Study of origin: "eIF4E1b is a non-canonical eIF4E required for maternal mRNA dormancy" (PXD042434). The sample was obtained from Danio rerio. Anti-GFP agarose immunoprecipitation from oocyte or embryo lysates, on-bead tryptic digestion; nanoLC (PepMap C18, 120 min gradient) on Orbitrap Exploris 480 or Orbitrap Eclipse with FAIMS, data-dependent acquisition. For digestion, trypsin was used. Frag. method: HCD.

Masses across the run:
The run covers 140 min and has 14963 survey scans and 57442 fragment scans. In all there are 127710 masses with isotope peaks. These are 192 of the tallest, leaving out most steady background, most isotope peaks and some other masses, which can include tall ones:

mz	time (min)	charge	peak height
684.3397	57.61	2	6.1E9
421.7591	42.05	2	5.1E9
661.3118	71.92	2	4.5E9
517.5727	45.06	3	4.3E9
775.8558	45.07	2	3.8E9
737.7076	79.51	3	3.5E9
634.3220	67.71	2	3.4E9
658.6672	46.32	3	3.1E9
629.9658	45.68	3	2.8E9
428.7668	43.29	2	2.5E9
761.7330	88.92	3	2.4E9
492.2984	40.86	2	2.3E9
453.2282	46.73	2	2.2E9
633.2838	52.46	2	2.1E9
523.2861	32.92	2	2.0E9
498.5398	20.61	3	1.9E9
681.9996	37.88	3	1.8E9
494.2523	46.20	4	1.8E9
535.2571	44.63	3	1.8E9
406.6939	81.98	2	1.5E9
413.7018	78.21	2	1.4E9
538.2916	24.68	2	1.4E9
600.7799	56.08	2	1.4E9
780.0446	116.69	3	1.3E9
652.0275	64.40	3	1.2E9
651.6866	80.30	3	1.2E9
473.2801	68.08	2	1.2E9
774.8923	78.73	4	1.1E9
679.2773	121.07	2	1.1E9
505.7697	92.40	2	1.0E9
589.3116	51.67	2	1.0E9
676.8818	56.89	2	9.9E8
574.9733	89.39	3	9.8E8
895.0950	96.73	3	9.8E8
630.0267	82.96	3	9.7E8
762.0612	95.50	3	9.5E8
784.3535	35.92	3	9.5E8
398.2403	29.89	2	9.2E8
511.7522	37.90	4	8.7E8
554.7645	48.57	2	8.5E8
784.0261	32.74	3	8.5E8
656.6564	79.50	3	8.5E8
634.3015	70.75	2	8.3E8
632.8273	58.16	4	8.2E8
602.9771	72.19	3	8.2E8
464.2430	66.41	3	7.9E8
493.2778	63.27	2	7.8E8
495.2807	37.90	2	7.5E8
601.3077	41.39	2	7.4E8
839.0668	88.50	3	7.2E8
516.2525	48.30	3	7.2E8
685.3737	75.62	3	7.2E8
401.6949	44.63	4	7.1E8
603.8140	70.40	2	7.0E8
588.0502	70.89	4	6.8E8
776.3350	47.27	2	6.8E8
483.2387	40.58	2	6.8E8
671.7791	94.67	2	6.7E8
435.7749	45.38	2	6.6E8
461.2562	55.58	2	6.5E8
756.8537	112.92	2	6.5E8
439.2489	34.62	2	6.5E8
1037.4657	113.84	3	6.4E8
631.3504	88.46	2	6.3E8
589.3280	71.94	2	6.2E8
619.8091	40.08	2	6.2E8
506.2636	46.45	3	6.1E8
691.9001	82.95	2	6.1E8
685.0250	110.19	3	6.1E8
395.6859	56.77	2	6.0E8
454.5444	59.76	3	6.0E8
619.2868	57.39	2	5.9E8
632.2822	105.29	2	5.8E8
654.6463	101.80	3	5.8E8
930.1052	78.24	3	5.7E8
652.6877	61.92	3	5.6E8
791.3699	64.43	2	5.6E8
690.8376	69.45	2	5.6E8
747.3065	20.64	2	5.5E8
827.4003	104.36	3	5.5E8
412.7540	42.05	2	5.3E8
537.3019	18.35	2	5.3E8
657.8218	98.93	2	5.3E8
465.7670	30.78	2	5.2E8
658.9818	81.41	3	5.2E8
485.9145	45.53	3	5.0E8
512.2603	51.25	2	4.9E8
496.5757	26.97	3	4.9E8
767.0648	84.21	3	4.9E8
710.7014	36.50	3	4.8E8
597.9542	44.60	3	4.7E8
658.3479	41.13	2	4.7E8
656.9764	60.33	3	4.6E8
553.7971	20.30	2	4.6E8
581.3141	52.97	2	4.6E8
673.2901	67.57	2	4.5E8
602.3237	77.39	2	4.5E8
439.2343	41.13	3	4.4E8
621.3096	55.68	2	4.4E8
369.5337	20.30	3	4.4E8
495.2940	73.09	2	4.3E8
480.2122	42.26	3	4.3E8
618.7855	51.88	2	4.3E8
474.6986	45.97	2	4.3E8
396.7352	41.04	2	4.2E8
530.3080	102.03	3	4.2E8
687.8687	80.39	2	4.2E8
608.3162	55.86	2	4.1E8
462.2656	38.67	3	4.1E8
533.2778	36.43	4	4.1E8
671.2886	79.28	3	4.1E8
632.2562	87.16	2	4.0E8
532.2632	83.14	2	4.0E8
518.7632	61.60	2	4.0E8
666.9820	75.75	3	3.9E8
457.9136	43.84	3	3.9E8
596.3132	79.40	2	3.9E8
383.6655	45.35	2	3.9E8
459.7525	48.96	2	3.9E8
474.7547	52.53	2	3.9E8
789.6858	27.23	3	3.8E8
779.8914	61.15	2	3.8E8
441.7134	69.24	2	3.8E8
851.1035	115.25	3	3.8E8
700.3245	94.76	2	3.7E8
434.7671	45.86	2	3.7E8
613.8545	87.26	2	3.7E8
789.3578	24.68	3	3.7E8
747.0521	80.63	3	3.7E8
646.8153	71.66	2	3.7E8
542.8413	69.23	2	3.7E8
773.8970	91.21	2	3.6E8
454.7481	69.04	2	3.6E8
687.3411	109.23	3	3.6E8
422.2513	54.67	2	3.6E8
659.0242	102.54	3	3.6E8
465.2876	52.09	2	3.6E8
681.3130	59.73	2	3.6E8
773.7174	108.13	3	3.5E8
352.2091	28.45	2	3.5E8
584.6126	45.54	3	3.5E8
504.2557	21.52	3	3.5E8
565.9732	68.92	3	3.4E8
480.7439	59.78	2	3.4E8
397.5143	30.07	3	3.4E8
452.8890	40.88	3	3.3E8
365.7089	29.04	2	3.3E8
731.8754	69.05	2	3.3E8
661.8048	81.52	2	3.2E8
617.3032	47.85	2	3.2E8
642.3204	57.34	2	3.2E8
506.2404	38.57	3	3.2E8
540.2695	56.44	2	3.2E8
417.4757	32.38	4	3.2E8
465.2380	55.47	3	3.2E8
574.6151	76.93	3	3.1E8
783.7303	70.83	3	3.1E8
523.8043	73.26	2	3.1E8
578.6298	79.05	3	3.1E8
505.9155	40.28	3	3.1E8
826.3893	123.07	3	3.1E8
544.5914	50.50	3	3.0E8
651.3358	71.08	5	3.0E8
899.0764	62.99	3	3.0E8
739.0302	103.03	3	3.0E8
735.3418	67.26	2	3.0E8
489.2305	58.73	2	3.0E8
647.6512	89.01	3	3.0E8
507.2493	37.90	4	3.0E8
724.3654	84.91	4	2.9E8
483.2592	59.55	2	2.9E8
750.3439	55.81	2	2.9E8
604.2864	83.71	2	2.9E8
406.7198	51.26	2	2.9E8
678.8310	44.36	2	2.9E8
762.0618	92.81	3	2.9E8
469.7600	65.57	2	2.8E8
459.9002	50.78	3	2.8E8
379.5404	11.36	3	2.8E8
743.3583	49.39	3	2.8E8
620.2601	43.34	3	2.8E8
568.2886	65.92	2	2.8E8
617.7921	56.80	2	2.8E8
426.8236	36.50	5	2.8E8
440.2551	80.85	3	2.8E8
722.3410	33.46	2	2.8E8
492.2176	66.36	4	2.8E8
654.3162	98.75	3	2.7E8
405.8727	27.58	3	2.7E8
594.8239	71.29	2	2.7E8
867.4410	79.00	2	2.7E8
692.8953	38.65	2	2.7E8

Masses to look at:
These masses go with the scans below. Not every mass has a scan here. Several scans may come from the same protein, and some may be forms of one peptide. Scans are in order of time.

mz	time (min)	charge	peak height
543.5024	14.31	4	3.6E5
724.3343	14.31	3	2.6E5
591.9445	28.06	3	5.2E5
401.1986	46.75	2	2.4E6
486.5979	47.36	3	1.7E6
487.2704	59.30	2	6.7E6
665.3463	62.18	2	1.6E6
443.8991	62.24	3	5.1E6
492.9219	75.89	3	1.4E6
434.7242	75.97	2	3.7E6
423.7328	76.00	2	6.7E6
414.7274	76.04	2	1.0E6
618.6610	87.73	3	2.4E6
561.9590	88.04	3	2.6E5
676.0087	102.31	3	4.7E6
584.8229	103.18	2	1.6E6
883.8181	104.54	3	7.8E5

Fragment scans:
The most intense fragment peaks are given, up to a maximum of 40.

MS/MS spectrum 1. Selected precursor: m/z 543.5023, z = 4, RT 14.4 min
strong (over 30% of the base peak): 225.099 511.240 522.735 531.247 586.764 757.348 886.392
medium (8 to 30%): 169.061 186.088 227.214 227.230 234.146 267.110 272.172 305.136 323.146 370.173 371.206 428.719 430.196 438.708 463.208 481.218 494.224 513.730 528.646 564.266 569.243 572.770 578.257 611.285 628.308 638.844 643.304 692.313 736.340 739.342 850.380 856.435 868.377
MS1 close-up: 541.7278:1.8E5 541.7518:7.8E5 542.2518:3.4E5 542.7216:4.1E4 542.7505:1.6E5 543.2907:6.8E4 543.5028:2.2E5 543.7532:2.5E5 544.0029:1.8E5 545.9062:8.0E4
Fragment matches: y2 +SK = 234.146; y3 +H = 371.206; y5 +QE = 628.308; y6 +E = 757.348; y7 +E = 886.392; y9++ +QL = 564.266; b2 +GQ = 186.088; b3 +H = 323.146; b5 +SA = 481.218; b8 +PTG = 736.340; b11++ +HGN = 522.735; b12++ +Q = 586.764; b13++ +L = 643.304; y5-NH3 = 611.285; y6-H2O = 739.342; y6-H2O++ = 370.173; y7-H2O = 868.377; b2-NH3 = 169.061; b3-H2O = 305.136; b5-H2O = 463.208; b11-H2O++ = 513.730; internal-HS = 225.099; internal-EH = 267.110
Peptide candidates: {"GQHSAPTGHGNQLEEQEHSK": "near certain"}
From: Protein Shroom4 isoform X1 (shroom4, F1Q6C1)

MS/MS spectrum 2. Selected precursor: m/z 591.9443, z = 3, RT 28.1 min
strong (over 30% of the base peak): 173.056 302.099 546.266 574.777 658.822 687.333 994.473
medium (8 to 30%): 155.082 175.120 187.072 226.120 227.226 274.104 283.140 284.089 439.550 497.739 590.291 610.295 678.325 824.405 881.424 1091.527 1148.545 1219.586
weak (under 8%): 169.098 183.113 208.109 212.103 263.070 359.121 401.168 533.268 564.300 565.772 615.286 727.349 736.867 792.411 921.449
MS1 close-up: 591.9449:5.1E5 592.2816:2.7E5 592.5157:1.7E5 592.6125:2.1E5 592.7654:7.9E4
Fragment matches: y1 +R = 175.120; y5 = 533.268; y6 +G = 590.291; y7 +H = 727.349; y8 +P = 824.405; y9 +G = 881.424; y10 +P[+15.9949] = 994.473; y10++ = 497.739; y11 +P = 1091.527; y11++ = 546.266; y12 +G = 1148.545; y12++ = 574.777; y13 +A = 1219.586; y13++ = 610.295; y14++ +P = 658.822; y15++ +G = 687.333; y16++ +V = 736.867; b2 +DG = 173.056; b3 +E = 302.099; b4 +V = 401.168; y12-H2O++ = 565.772; y15-H2O++ = 678.325; b3-H2O = 284.089; a3 = 274.104; internal-GP = 155.082; internal-PA = 169.098; internal-GE = 187.072; internal-GPA = 226.120; internal-GPAG = 283.140
Peptide candidates: {"DGEVGPAGPP[+15.9949]GPHGTAGER": "very likely"}
From: Collagen, type V, alpha 2a precursor (col5a2a, A0A8M1NTE7)

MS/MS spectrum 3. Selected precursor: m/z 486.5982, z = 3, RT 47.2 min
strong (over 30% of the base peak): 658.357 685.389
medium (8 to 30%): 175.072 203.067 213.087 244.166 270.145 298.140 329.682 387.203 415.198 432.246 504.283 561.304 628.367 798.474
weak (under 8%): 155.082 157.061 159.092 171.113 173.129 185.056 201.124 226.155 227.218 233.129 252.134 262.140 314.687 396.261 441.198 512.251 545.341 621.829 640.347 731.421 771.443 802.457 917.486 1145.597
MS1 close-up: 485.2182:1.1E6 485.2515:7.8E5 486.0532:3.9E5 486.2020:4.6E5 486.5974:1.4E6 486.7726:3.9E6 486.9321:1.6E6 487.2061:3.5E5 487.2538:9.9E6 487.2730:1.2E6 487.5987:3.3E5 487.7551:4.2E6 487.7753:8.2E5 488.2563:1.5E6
Fragment matches: y4 = 545.341; y5 +W = 731.421; y6 +A = 802.457; y7 +D = 917.486; y9 +DI = 1145.597; y10++ +P = 621.829; imm(W) = 159.092
Peptide candidates: {"SKPDIDAWELRK": "likely", "SKPDLDAWELRK": "long shot"}
From: Cytochrome c oxidase subunit 5A, mitochondrial (cox5aa, Q4VBU7)

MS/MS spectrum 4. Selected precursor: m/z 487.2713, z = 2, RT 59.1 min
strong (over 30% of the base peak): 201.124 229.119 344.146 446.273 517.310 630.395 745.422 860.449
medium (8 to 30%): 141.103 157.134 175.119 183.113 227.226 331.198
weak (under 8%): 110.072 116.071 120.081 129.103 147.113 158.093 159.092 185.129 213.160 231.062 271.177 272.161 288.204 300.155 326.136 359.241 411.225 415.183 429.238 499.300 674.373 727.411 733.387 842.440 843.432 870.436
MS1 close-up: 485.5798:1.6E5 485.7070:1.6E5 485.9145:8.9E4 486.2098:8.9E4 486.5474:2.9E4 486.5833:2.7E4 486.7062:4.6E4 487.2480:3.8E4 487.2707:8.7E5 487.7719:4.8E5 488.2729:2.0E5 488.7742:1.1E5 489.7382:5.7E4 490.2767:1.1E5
Fragment matches: y1 +R = 175.119; y2 +I = 288.204; y3 +A = 359.241; y4 +S = 446.273; y5 +A = 517.310; y6 +L = 630.395; y7 +D = 745.422; y8 +D = 860.449; b2 +LD = 229.119; b3 +D = 344.146; y1-NH3 = 158.093; y2-NH3 = 271.177; y5-H2O = 499.300; y7-H2O = 727.411; y8-H2O = 842.440; b3-H2O = 326.136; a2 = 201.124; internal-LA-CO = 157.134; internal-LA = 185.129; internal-DD = 231.062; internal-LAS = 272.161; internal-DLA = 300.155; internal-DDLA = 415.183
Peptide candidates: {"LDDLASAIR": "near certain"}
From: Cytochrome c oxidase subunit 5A, mitochondrial (cox5aa, Q4VBU7)

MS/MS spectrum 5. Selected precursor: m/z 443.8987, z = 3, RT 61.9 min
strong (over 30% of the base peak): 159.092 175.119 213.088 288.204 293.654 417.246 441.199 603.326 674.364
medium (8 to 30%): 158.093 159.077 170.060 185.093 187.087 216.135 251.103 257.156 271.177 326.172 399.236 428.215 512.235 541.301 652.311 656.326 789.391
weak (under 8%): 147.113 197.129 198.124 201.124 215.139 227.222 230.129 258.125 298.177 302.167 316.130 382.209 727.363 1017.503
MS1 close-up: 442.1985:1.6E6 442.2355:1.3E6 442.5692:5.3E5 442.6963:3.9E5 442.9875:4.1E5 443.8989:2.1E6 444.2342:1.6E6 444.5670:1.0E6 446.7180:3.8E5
Fragment matches: y1 +R = 175.119; y2 +L = 288.204; y3 +E = 417.246; y4 +W = 603.326; y4++ = 302.167; y5 +A = 674.364; y6 +D = 789.391; y8 +DI = 1017.503; b2 +SK = 216.135; b4 +PD = 428.215; b5 +I = 541.301; b6 +D = 656.326; b7 +A = 727.363; y1-NH3 = 158.093; y2-NH3 = 271.177; y3-H2O = 399.236; y4-NH3++ = 293.654; b2-H2O = 198.124; internal-PD-CO = 185.093; internal-PD = 213.088; internal-AW-CO = 230.129; internal-AW = 258.125; internal-WE = 316.130; internal-PDI = 326.172; internal-PDID = 441.199; internal-PDIDA = 512.235; imm(W) = 159.092
Peptide candidates: {"SKPDIDAWELR": "likely", "SKPDLDAWELR": "long shot"}
From: Cytochrome c oxidase subunit 5A, mitochondrial (cox5aa, Q4VBU7)

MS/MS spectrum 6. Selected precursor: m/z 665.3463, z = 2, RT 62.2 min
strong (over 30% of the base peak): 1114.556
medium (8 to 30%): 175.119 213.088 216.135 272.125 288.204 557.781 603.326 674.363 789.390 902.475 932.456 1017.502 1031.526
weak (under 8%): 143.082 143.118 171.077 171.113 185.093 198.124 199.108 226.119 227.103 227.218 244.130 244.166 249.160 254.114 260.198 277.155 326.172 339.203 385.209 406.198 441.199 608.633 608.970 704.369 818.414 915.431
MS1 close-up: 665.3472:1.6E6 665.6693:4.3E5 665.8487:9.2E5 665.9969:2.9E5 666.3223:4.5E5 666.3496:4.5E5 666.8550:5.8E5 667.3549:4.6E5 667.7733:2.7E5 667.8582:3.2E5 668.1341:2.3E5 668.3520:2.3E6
Fragment matches: y1 +R = 175.119; y2 +L = 288.204; y4 +WE = 603.326; y5 +A = 674.363; y6 +D = 789.390; y7 +I = 902.475; y8 +D = 1017.502; y9 +P = 1114.556; y9++ = 557.781; b2 +SK = 216.135; b2-H2O = 198.124; b2-NH3 = 199.108; internal-PD-CO = 185.093; internal-PD = 213.088; internal-PDI = 326.172; internal-PDID = 441.199
Peptide candidates: {"SKPDIDAWELR": "likely", "SKPDLDAWELR": "long shot"}
From: Cytochrome c oxidase subunit 5A, mitochondrial (cox5aa, Q4VBU7)

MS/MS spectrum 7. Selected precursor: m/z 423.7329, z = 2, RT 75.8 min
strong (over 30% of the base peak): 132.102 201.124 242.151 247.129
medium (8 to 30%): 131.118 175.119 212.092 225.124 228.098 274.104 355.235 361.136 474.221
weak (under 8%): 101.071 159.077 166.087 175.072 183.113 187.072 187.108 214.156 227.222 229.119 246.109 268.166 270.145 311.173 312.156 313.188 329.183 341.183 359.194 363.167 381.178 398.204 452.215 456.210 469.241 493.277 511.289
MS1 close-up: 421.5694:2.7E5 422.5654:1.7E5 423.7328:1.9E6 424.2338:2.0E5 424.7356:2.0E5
Fragment matches: y1 +I = 132.102; y2 +D = 247.129; b2 +LQ = 242.151; b3 +L = 355.235; y2-H2O = 229.119; y5-H2O = 474.221; b2-NH3 = 225.124; b5-H2O = 511.289; a2 = 214.156; internal-SA = 159.077; internal-SS = 175.072; internal-LS-H2O = 183.113; internal-AD = 187.072; internal-LS = 201.124; internal-SSA-H2O = 228.098; internal-SSA = 246.109; internal-SAD = 274.104; internal-QLS-H2O = 311.173; internal-QLS = 329.183; internal-LSSA = 359.194; internal-SSAD = 361.136; imm(Q) = 101.071
Peptide candidates: {"LQLSSADI": "toss-up"}
From: Protein angel homolog 1 (angel1, E7F7F7), if the peptide is right

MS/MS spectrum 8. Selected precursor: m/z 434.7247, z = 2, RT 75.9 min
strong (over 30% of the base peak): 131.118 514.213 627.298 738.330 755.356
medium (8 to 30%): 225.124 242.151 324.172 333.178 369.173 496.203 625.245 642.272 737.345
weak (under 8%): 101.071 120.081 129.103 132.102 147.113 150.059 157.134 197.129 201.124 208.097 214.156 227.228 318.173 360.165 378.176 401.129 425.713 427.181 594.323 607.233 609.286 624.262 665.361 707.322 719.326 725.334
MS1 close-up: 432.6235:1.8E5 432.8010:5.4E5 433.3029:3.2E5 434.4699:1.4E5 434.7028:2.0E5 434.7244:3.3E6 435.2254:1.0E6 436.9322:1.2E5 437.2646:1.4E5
Fragment matches: y1 +I = 132.102; y4 +SAD[+21.9819] = 427.181; y5 +S = 514.213; y6 +L = 627.298; y7 +Q = 755.356; b2 +LQ = 242.151; b7 = 737.345; y5-H2O = 496.203; y6-H2O = 609.286; y7-NH3 = 738.330; b2-NH3 = 225.124; a2 = 214.156; internal-LS = 201.124; imm(Q) = 101.071
Peptide candidates: {"LQLSSADI with a sodium ion in place of a proton (+21.982 Da); the site is not settled": "very likely"}
From: Protein angel homolog 1 (angel1, E7F7F7)

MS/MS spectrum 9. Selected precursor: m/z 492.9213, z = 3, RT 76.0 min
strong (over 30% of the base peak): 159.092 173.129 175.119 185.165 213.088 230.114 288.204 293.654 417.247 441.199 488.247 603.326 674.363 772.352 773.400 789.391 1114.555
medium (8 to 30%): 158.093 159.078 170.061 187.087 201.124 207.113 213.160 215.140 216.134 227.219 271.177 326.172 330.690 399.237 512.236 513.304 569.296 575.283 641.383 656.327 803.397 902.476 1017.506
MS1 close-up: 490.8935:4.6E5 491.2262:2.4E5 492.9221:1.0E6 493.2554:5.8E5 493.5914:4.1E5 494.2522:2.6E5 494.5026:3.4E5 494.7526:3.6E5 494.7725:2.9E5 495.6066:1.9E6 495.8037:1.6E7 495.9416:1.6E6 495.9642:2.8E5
Fragment matches: y1 +R = 175.119; y2 +L = 288.204; y3 +E = 417.247; y4 +W = 603.326; y5 +A = 674.363; y6 +D = 789.391; y7 +I = 902.476; y8 +D = 1017.506; y9 +P = 1114.555; b5 = 575.283; b7 +ID = 803.397; y1-NH3 = 158.093; y2-NH3 = 271.177; y3-H2O = 399.237; y4-NH3++ = 293.654; a2 = 207.113; internal-PD = 213.088; internal-SK = 216.134; internal-PDI = 326.172; internal-PDID = 441.199; internal-PDIDA = 512.236; imm(W) = 159.092
Peptide candidates: {"FSKPDIDAWELR": "likely", "FSKPDLDAWELR": "long shot"}
From: Cytochrome c oxidase subunit 5A, mitochondrial (cox5aa, Q4VBU7)

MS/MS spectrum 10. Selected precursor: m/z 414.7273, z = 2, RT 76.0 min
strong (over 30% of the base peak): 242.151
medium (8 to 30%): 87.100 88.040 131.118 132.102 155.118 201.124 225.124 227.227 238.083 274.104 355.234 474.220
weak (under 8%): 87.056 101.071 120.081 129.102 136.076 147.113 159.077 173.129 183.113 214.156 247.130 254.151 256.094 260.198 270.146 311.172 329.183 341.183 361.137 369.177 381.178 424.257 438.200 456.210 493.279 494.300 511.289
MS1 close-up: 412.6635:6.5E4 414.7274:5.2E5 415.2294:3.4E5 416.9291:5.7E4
Relative to scan 8, this peptide measures about 39.99 Da lighter. Recurring here: that scan's b2 and y1. Moved by the same mass: scan 8's y5 to 474.220.
Fragment matches: y1 +I = 132.102; y2 +D = 247.130; y5 +SS[-18.0106]A = 474.220; b2 +LQ = 242.151; b3 +L = 355.234; b5 +SS[-18.0106] = 511.289; y4-H2O = 369.177; y5-H2O = 456.210; b2-NH3 = 225.124; b4-H2O = 424.257; b5-H2O = 493.279; a2 = 214.156; internal-LS-CO = 173.129; internal-LS-H2O = 183.113; internal-LS = 201.124; internal-S[-18.0106]AD-H2O = 238.083; internal-S[-18.0106]AD = 256.094; internal-LSS[-18.0106] = 270.146; internal-QLS-H2O = 311.172; internal-QLS = 329.183; internal-LSS[-18.0106]A = 341.183; imm(D) = 88.040; imm(Q) = 101.071
Peptide candidates: {"LQLSS[-18.0106]ADI": "toss-up", "LQLS[-18.0106]SADI": "long shot"}
From: Protein angel homolog 1 (angel1, E7F7F7)

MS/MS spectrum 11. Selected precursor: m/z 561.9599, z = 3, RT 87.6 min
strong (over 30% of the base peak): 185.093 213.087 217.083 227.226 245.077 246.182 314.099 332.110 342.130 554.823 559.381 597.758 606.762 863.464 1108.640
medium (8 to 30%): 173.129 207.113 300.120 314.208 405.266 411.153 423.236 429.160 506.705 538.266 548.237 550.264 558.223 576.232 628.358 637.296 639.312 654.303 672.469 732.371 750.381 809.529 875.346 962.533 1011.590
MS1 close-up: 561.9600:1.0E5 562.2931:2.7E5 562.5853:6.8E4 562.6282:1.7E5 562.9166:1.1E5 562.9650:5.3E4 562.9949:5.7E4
Fragment matches: y2 +VK = 246.182; y5 +SLL = 559.381; y6 +L = 672.469; y7 +H = 809.529; y7++ = 405.266; y9 +SD = 1011.590; y10 +P = 1108.640; y10++ = 554.823; y11++ +F = 628.358; b2 +PD = 213.087; b3 +E = 342.130; b4 +S = 429.160; b5 +F = 576.232; b8 +PSD = 875.346; b9++ +H = 506.705; b11++ +LS = 606.762; b4-H2O = 411.153; b5-H2O = 558.223; b11-H2O++ = 597.758; b12-H2O++ = 654.303; a2 = 185.093; a5 = 548.237; internal-ES = 217.083; internal-DE = 245.077; internal-PSD = 300.120; internal-DES-H2O = 314.099; internal-LSL = 314.208; internal-DES = 332.110; internal-PSDHL = 550.264; internal-PSDHLS = 637.296
Peptide candidates: {"PDESFPSDHLSLLVK": "near certain"}
From: Protein angel homolog 1 (angel1, E7F7F7)

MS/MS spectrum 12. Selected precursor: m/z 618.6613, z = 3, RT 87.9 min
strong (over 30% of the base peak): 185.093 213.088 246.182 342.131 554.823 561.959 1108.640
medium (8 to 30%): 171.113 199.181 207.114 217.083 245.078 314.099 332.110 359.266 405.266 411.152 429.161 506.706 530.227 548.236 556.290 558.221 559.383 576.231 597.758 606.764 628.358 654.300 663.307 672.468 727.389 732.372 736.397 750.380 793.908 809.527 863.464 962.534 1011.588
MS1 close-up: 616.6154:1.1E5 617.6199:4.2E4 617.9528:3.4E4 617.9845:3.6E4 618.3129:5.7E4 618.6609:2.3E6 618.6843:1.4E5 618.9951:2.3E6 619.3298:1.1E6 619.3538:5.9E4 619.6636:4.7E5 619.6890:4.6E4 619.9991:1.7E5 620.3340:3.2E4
Compared with scan 11, the neutral mass is about 170.10 Da heavier. The peaks in common include scan 11's y5, y6, y7, y7++, y9, y10, y10++ and y11++.
Fragment matches: y2 +VK = 246.182; y3 +L = 359.266; y5 +SL = 559.383; y6 +L = 672.468; y7 +H = 809.527; y7++ = 405.266; y9 +SD = 1011.588; y10 +P = 1108.640; y10++ = 554.823; y11++ +F = 628.358; y13++ +ES = 736.397; y14++ +D = 793.908; y15+++ +P = 561.959; b2 +GL = 171.113; y13-H2O++ = 727.389; internal-PS = 185.093; internal-PD = 213.088; internal-ES = 217.083; internal-DE = 245.078; internal-DES-H2O = 314.099; internal-DES = 332.110; internal-PDE = 342.131; internal-PDES = 429.161; internal-PDESF = 576.231
Peptide candidates: {"GLPDESFPSDHLSLLVK": "near certain"}
From: Protein angel homolog 1 (angel1, E7F7F7)

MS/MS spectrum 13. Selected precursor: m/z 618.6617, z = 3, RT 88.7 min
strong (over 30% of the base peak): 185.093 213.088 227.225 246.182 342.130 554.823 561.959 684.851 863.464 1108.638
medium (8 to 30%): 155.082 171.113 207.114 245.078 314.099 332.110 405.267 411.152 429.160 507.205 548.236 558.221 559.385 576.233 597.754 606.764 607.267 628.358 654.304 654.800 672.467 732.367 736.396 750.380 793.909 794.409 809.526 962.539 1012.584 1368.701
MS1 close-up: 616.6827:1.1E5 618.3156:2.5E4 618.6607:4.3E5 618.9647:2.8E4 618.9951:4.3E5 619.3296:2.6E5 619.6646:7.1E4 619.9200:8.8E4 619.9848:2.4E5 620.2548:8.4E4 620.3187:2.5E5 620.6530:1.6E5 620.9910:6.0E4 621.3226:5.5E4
Same precursor as scan 12. Recurring here: that scan's y7, y7++, y10, y10++, y11++, y13++, y14++ and y15+++.
Fragment matches: y2 +VK = 246.182; y5 +SLL = 559.385; y6 +L = 672.467; y7 +H = 809.526; y7++ = 405.267; y10 +PSD = 1108.638; y10++ = 554.823; y11++ +F = 628.358; y13++ +ES = 736.396; y14++ +D = 793.909; y15+++ +P = 561.959; b2 +GL = 171.113; internal-DES-H2O = 314.099; internal-DES = 332.110; internal-PDE = 342.130; internal-PDES = 429.160; internal-PDESF = 576.233; y14++ 13C = 794.409
Peptide candidates: {"GLPDESFPSDHLSLLVK": "near certain"}
From: Protein angel homolog 1 (angel1, E7F7F7)

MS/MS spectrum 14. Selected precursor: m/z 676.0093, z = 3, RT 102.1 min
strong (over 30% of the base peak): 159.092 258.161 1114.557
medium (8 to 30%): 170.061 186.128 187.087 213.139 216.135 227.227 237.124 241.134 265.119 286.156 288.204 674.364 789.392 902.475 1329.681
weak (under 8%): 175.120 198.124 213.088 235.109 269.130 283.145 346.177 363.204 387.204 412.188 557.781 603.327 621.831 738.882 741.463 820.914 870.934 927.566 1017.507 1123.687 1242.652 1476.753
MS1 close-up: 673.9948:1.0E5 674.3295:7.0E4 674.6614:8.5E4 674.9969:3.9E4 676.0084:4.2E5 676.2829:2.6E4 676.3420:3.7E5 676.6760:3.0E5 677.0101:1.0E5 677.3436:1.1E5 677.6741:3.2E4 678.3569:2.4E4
Fragment matches: y1 +R = 175.120; y2 +L = 288.204; y4 +WE = 603.327; y5 +A = 674.364; y6 +D = 789.392; y7 +I = 902.475; y8 +D = 1017.507; y9 +P = 1114.557; y9++ = 557.781; y10 +K = 1242.652; y10++ = 621.831; y11 +S = 1329.681; y12 +F = 1476.753; y12++ = 738.882; y14++ +TY = 870.934; b2 +WV = 286.156; b3 +T = 387.204; a2 = 258.161; internal-SK-H2O = 198.124; internal-PD = 213.088; internal-SK = 216.135; internal-FS = 235.109; internal-TY-CO = 237.124; internal-TY = 265.119; internal-FSK = 363.204; internal-TYF = 412.188; imm(W) = 159.092
Peptide candidates: {"WVTYFSKPDIDAWELR": "toss-up", "WVTYFSKPDLDAWELR": "toss-up"}
From: Cytochrome c oxidase subunit 5A, mitochondrial (cox5aa, Q4VBU7)

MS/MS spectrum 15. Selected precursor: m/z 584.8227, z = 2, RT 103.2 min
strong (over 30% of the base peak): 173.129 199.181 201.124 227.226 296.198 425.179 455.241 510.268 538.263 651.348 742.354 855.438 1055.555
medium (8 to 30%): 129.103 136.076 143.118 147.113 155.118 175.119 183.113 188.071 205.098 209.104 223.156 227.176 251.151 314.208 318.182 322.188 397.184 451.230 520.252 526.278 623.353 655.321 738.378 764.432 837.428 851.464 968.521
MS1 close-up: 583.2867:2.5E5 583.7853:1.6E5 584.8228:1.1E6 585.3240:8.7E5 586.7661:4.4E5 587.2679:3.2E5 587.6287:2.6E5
Fragment matches: y1 +W = 205.098; y2 +L = 318.182; y3 +H = 455.241; y4 +A = 526.278; y5 +E = 655.321; y6 +S = 742.354; y7 +L = 855.438; y8 +L = 968.521; y9 +S = 1055.555; b2 +LS = 201.124; b3 +L = 314.208; b8 = 851.464; y7-H2O = 837.428; b2-H2O = 183.113; b3-H2O = 296.198; a2 = 173.129; internal-LL-CO = 199.181; internal-AH = 209.104; internal-HL-CO = 223.156; internal-LL = 227.176; internal-HL = 251.151; internal-AHL = 322.188; internal-SEAH = 425.179; internal-EAHL = 451.230
Peptide candidates: {"LSLLSEAHLW": "near certain"}
From: Protein angel homolog 1 (angel1, E7F7F7)

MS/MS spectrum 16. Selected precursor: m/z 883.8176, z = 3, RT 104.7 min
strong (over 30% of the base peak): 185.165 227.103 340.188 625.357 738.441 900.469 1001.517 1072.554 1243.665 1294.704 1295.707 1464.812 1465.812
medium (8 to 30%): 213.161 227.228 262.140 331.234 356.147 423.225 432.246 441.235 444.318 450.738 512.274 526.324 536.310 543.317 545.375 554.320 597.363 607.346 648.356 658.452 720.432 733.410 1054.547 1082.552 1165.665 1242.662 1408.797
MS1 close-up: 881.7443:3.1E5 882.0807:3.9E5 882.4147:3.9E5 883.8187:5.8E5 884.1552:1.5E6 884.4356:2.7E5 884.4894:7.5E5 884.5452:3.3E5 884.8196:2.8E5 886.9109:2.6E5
Fragment matches: y2 +DK = 262.140; y4 +GI = 432.246; y8 = 900.469; y8++ = 450.738; y9 +T = 1001.517; y10 +A = 1072.554; y12 +GI = 1242.662; b2 +VI = 213.161; b10 = 1165.665; b11 +E = 1294.704; b13 +LG = 1464.812; y10-H2O = 1054.547; b23-NH3++ = 1243.665; a2 = 185.165; internal-PE = 227.103; internal-PEE = 356.147; b11 13C = 1295.707; b13 13C = 1465.812
Peptide candidates: {"VIQELRPTLDELGIATPEELGIDK": "very likely"}
From: Cytochrome c oxidase subunit 5A, mitochondrial (cox5aa, Q4VBU7)

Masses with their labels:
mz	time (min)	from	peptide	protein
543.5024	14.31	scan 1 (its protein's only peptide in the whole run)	GQHSAPTGHGNQLEEQEHSK	shroom4 (rests on one peptide)
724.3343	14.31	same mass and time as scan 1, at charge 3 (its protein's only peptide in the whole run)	GQHSAPTGHGNQLEEQEHSK	shroom4 (rests on one peptide)
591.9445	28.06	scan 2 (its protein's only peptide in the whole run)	DGEVGPAGPP[+15.9949]GPHGTAGER	col5a2a (rests on one peptide)
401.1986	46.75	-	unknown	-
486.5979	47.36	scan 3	SKPDIDAWELRK (I or L uncertain)	cox5aa
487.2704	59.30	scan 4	LDDLASAIR	cox5aa
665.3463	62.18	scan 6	SKPDIDAWELR (I or L uncertain)	cox5aa
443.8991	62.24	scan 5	SKPDIDAWELR (I or L uncertain)	cox5aa
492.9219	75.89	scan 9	FSKPDIDAWELR (I or L uncertain)	cox5aa
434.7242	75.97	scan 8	LQLSSADI plus a sodium ion in place of a proton (+21.982 Da), site not determined	angel1
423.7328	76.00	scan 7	LQLSSADI (only a guess)	angel1, if the peptide is right
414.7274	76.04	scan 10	LQLSS[-18.0106]ADI (site uncertain)	angel1
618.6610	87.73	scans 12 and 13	GLPDESFPSDHLSLLVK	angel1
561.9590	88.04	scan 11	PDESFPSDHLSLLVK	angel1
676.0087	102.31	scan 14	WVTYFSKPDIDAWELR (I or L uncertain)	cox5aa
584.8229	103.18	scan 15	LSLLSEAHLW	angel1
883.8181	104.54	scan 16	VIQELRPTLDELGIATPEELGIDK	cox5aa

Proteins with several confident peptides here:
- Scans 3, 4, 5, 6, 9, 14 and 16: 6 peptides of Cytochrome c oxidase subunit 5A, mitochondrial (cox5aa, Q4VBU7). These scans cover residues 47-63, 90-98 and 117-140 of its 141 residues.
- Scans 8, 10, 11, 12, 13 and 15: 4 peptides of Protein angel homolog 1 (angel1, E7F7F7). These scans cover residues 630-639 and 643-667 of its 667 residues. Scan 7 may belong here too.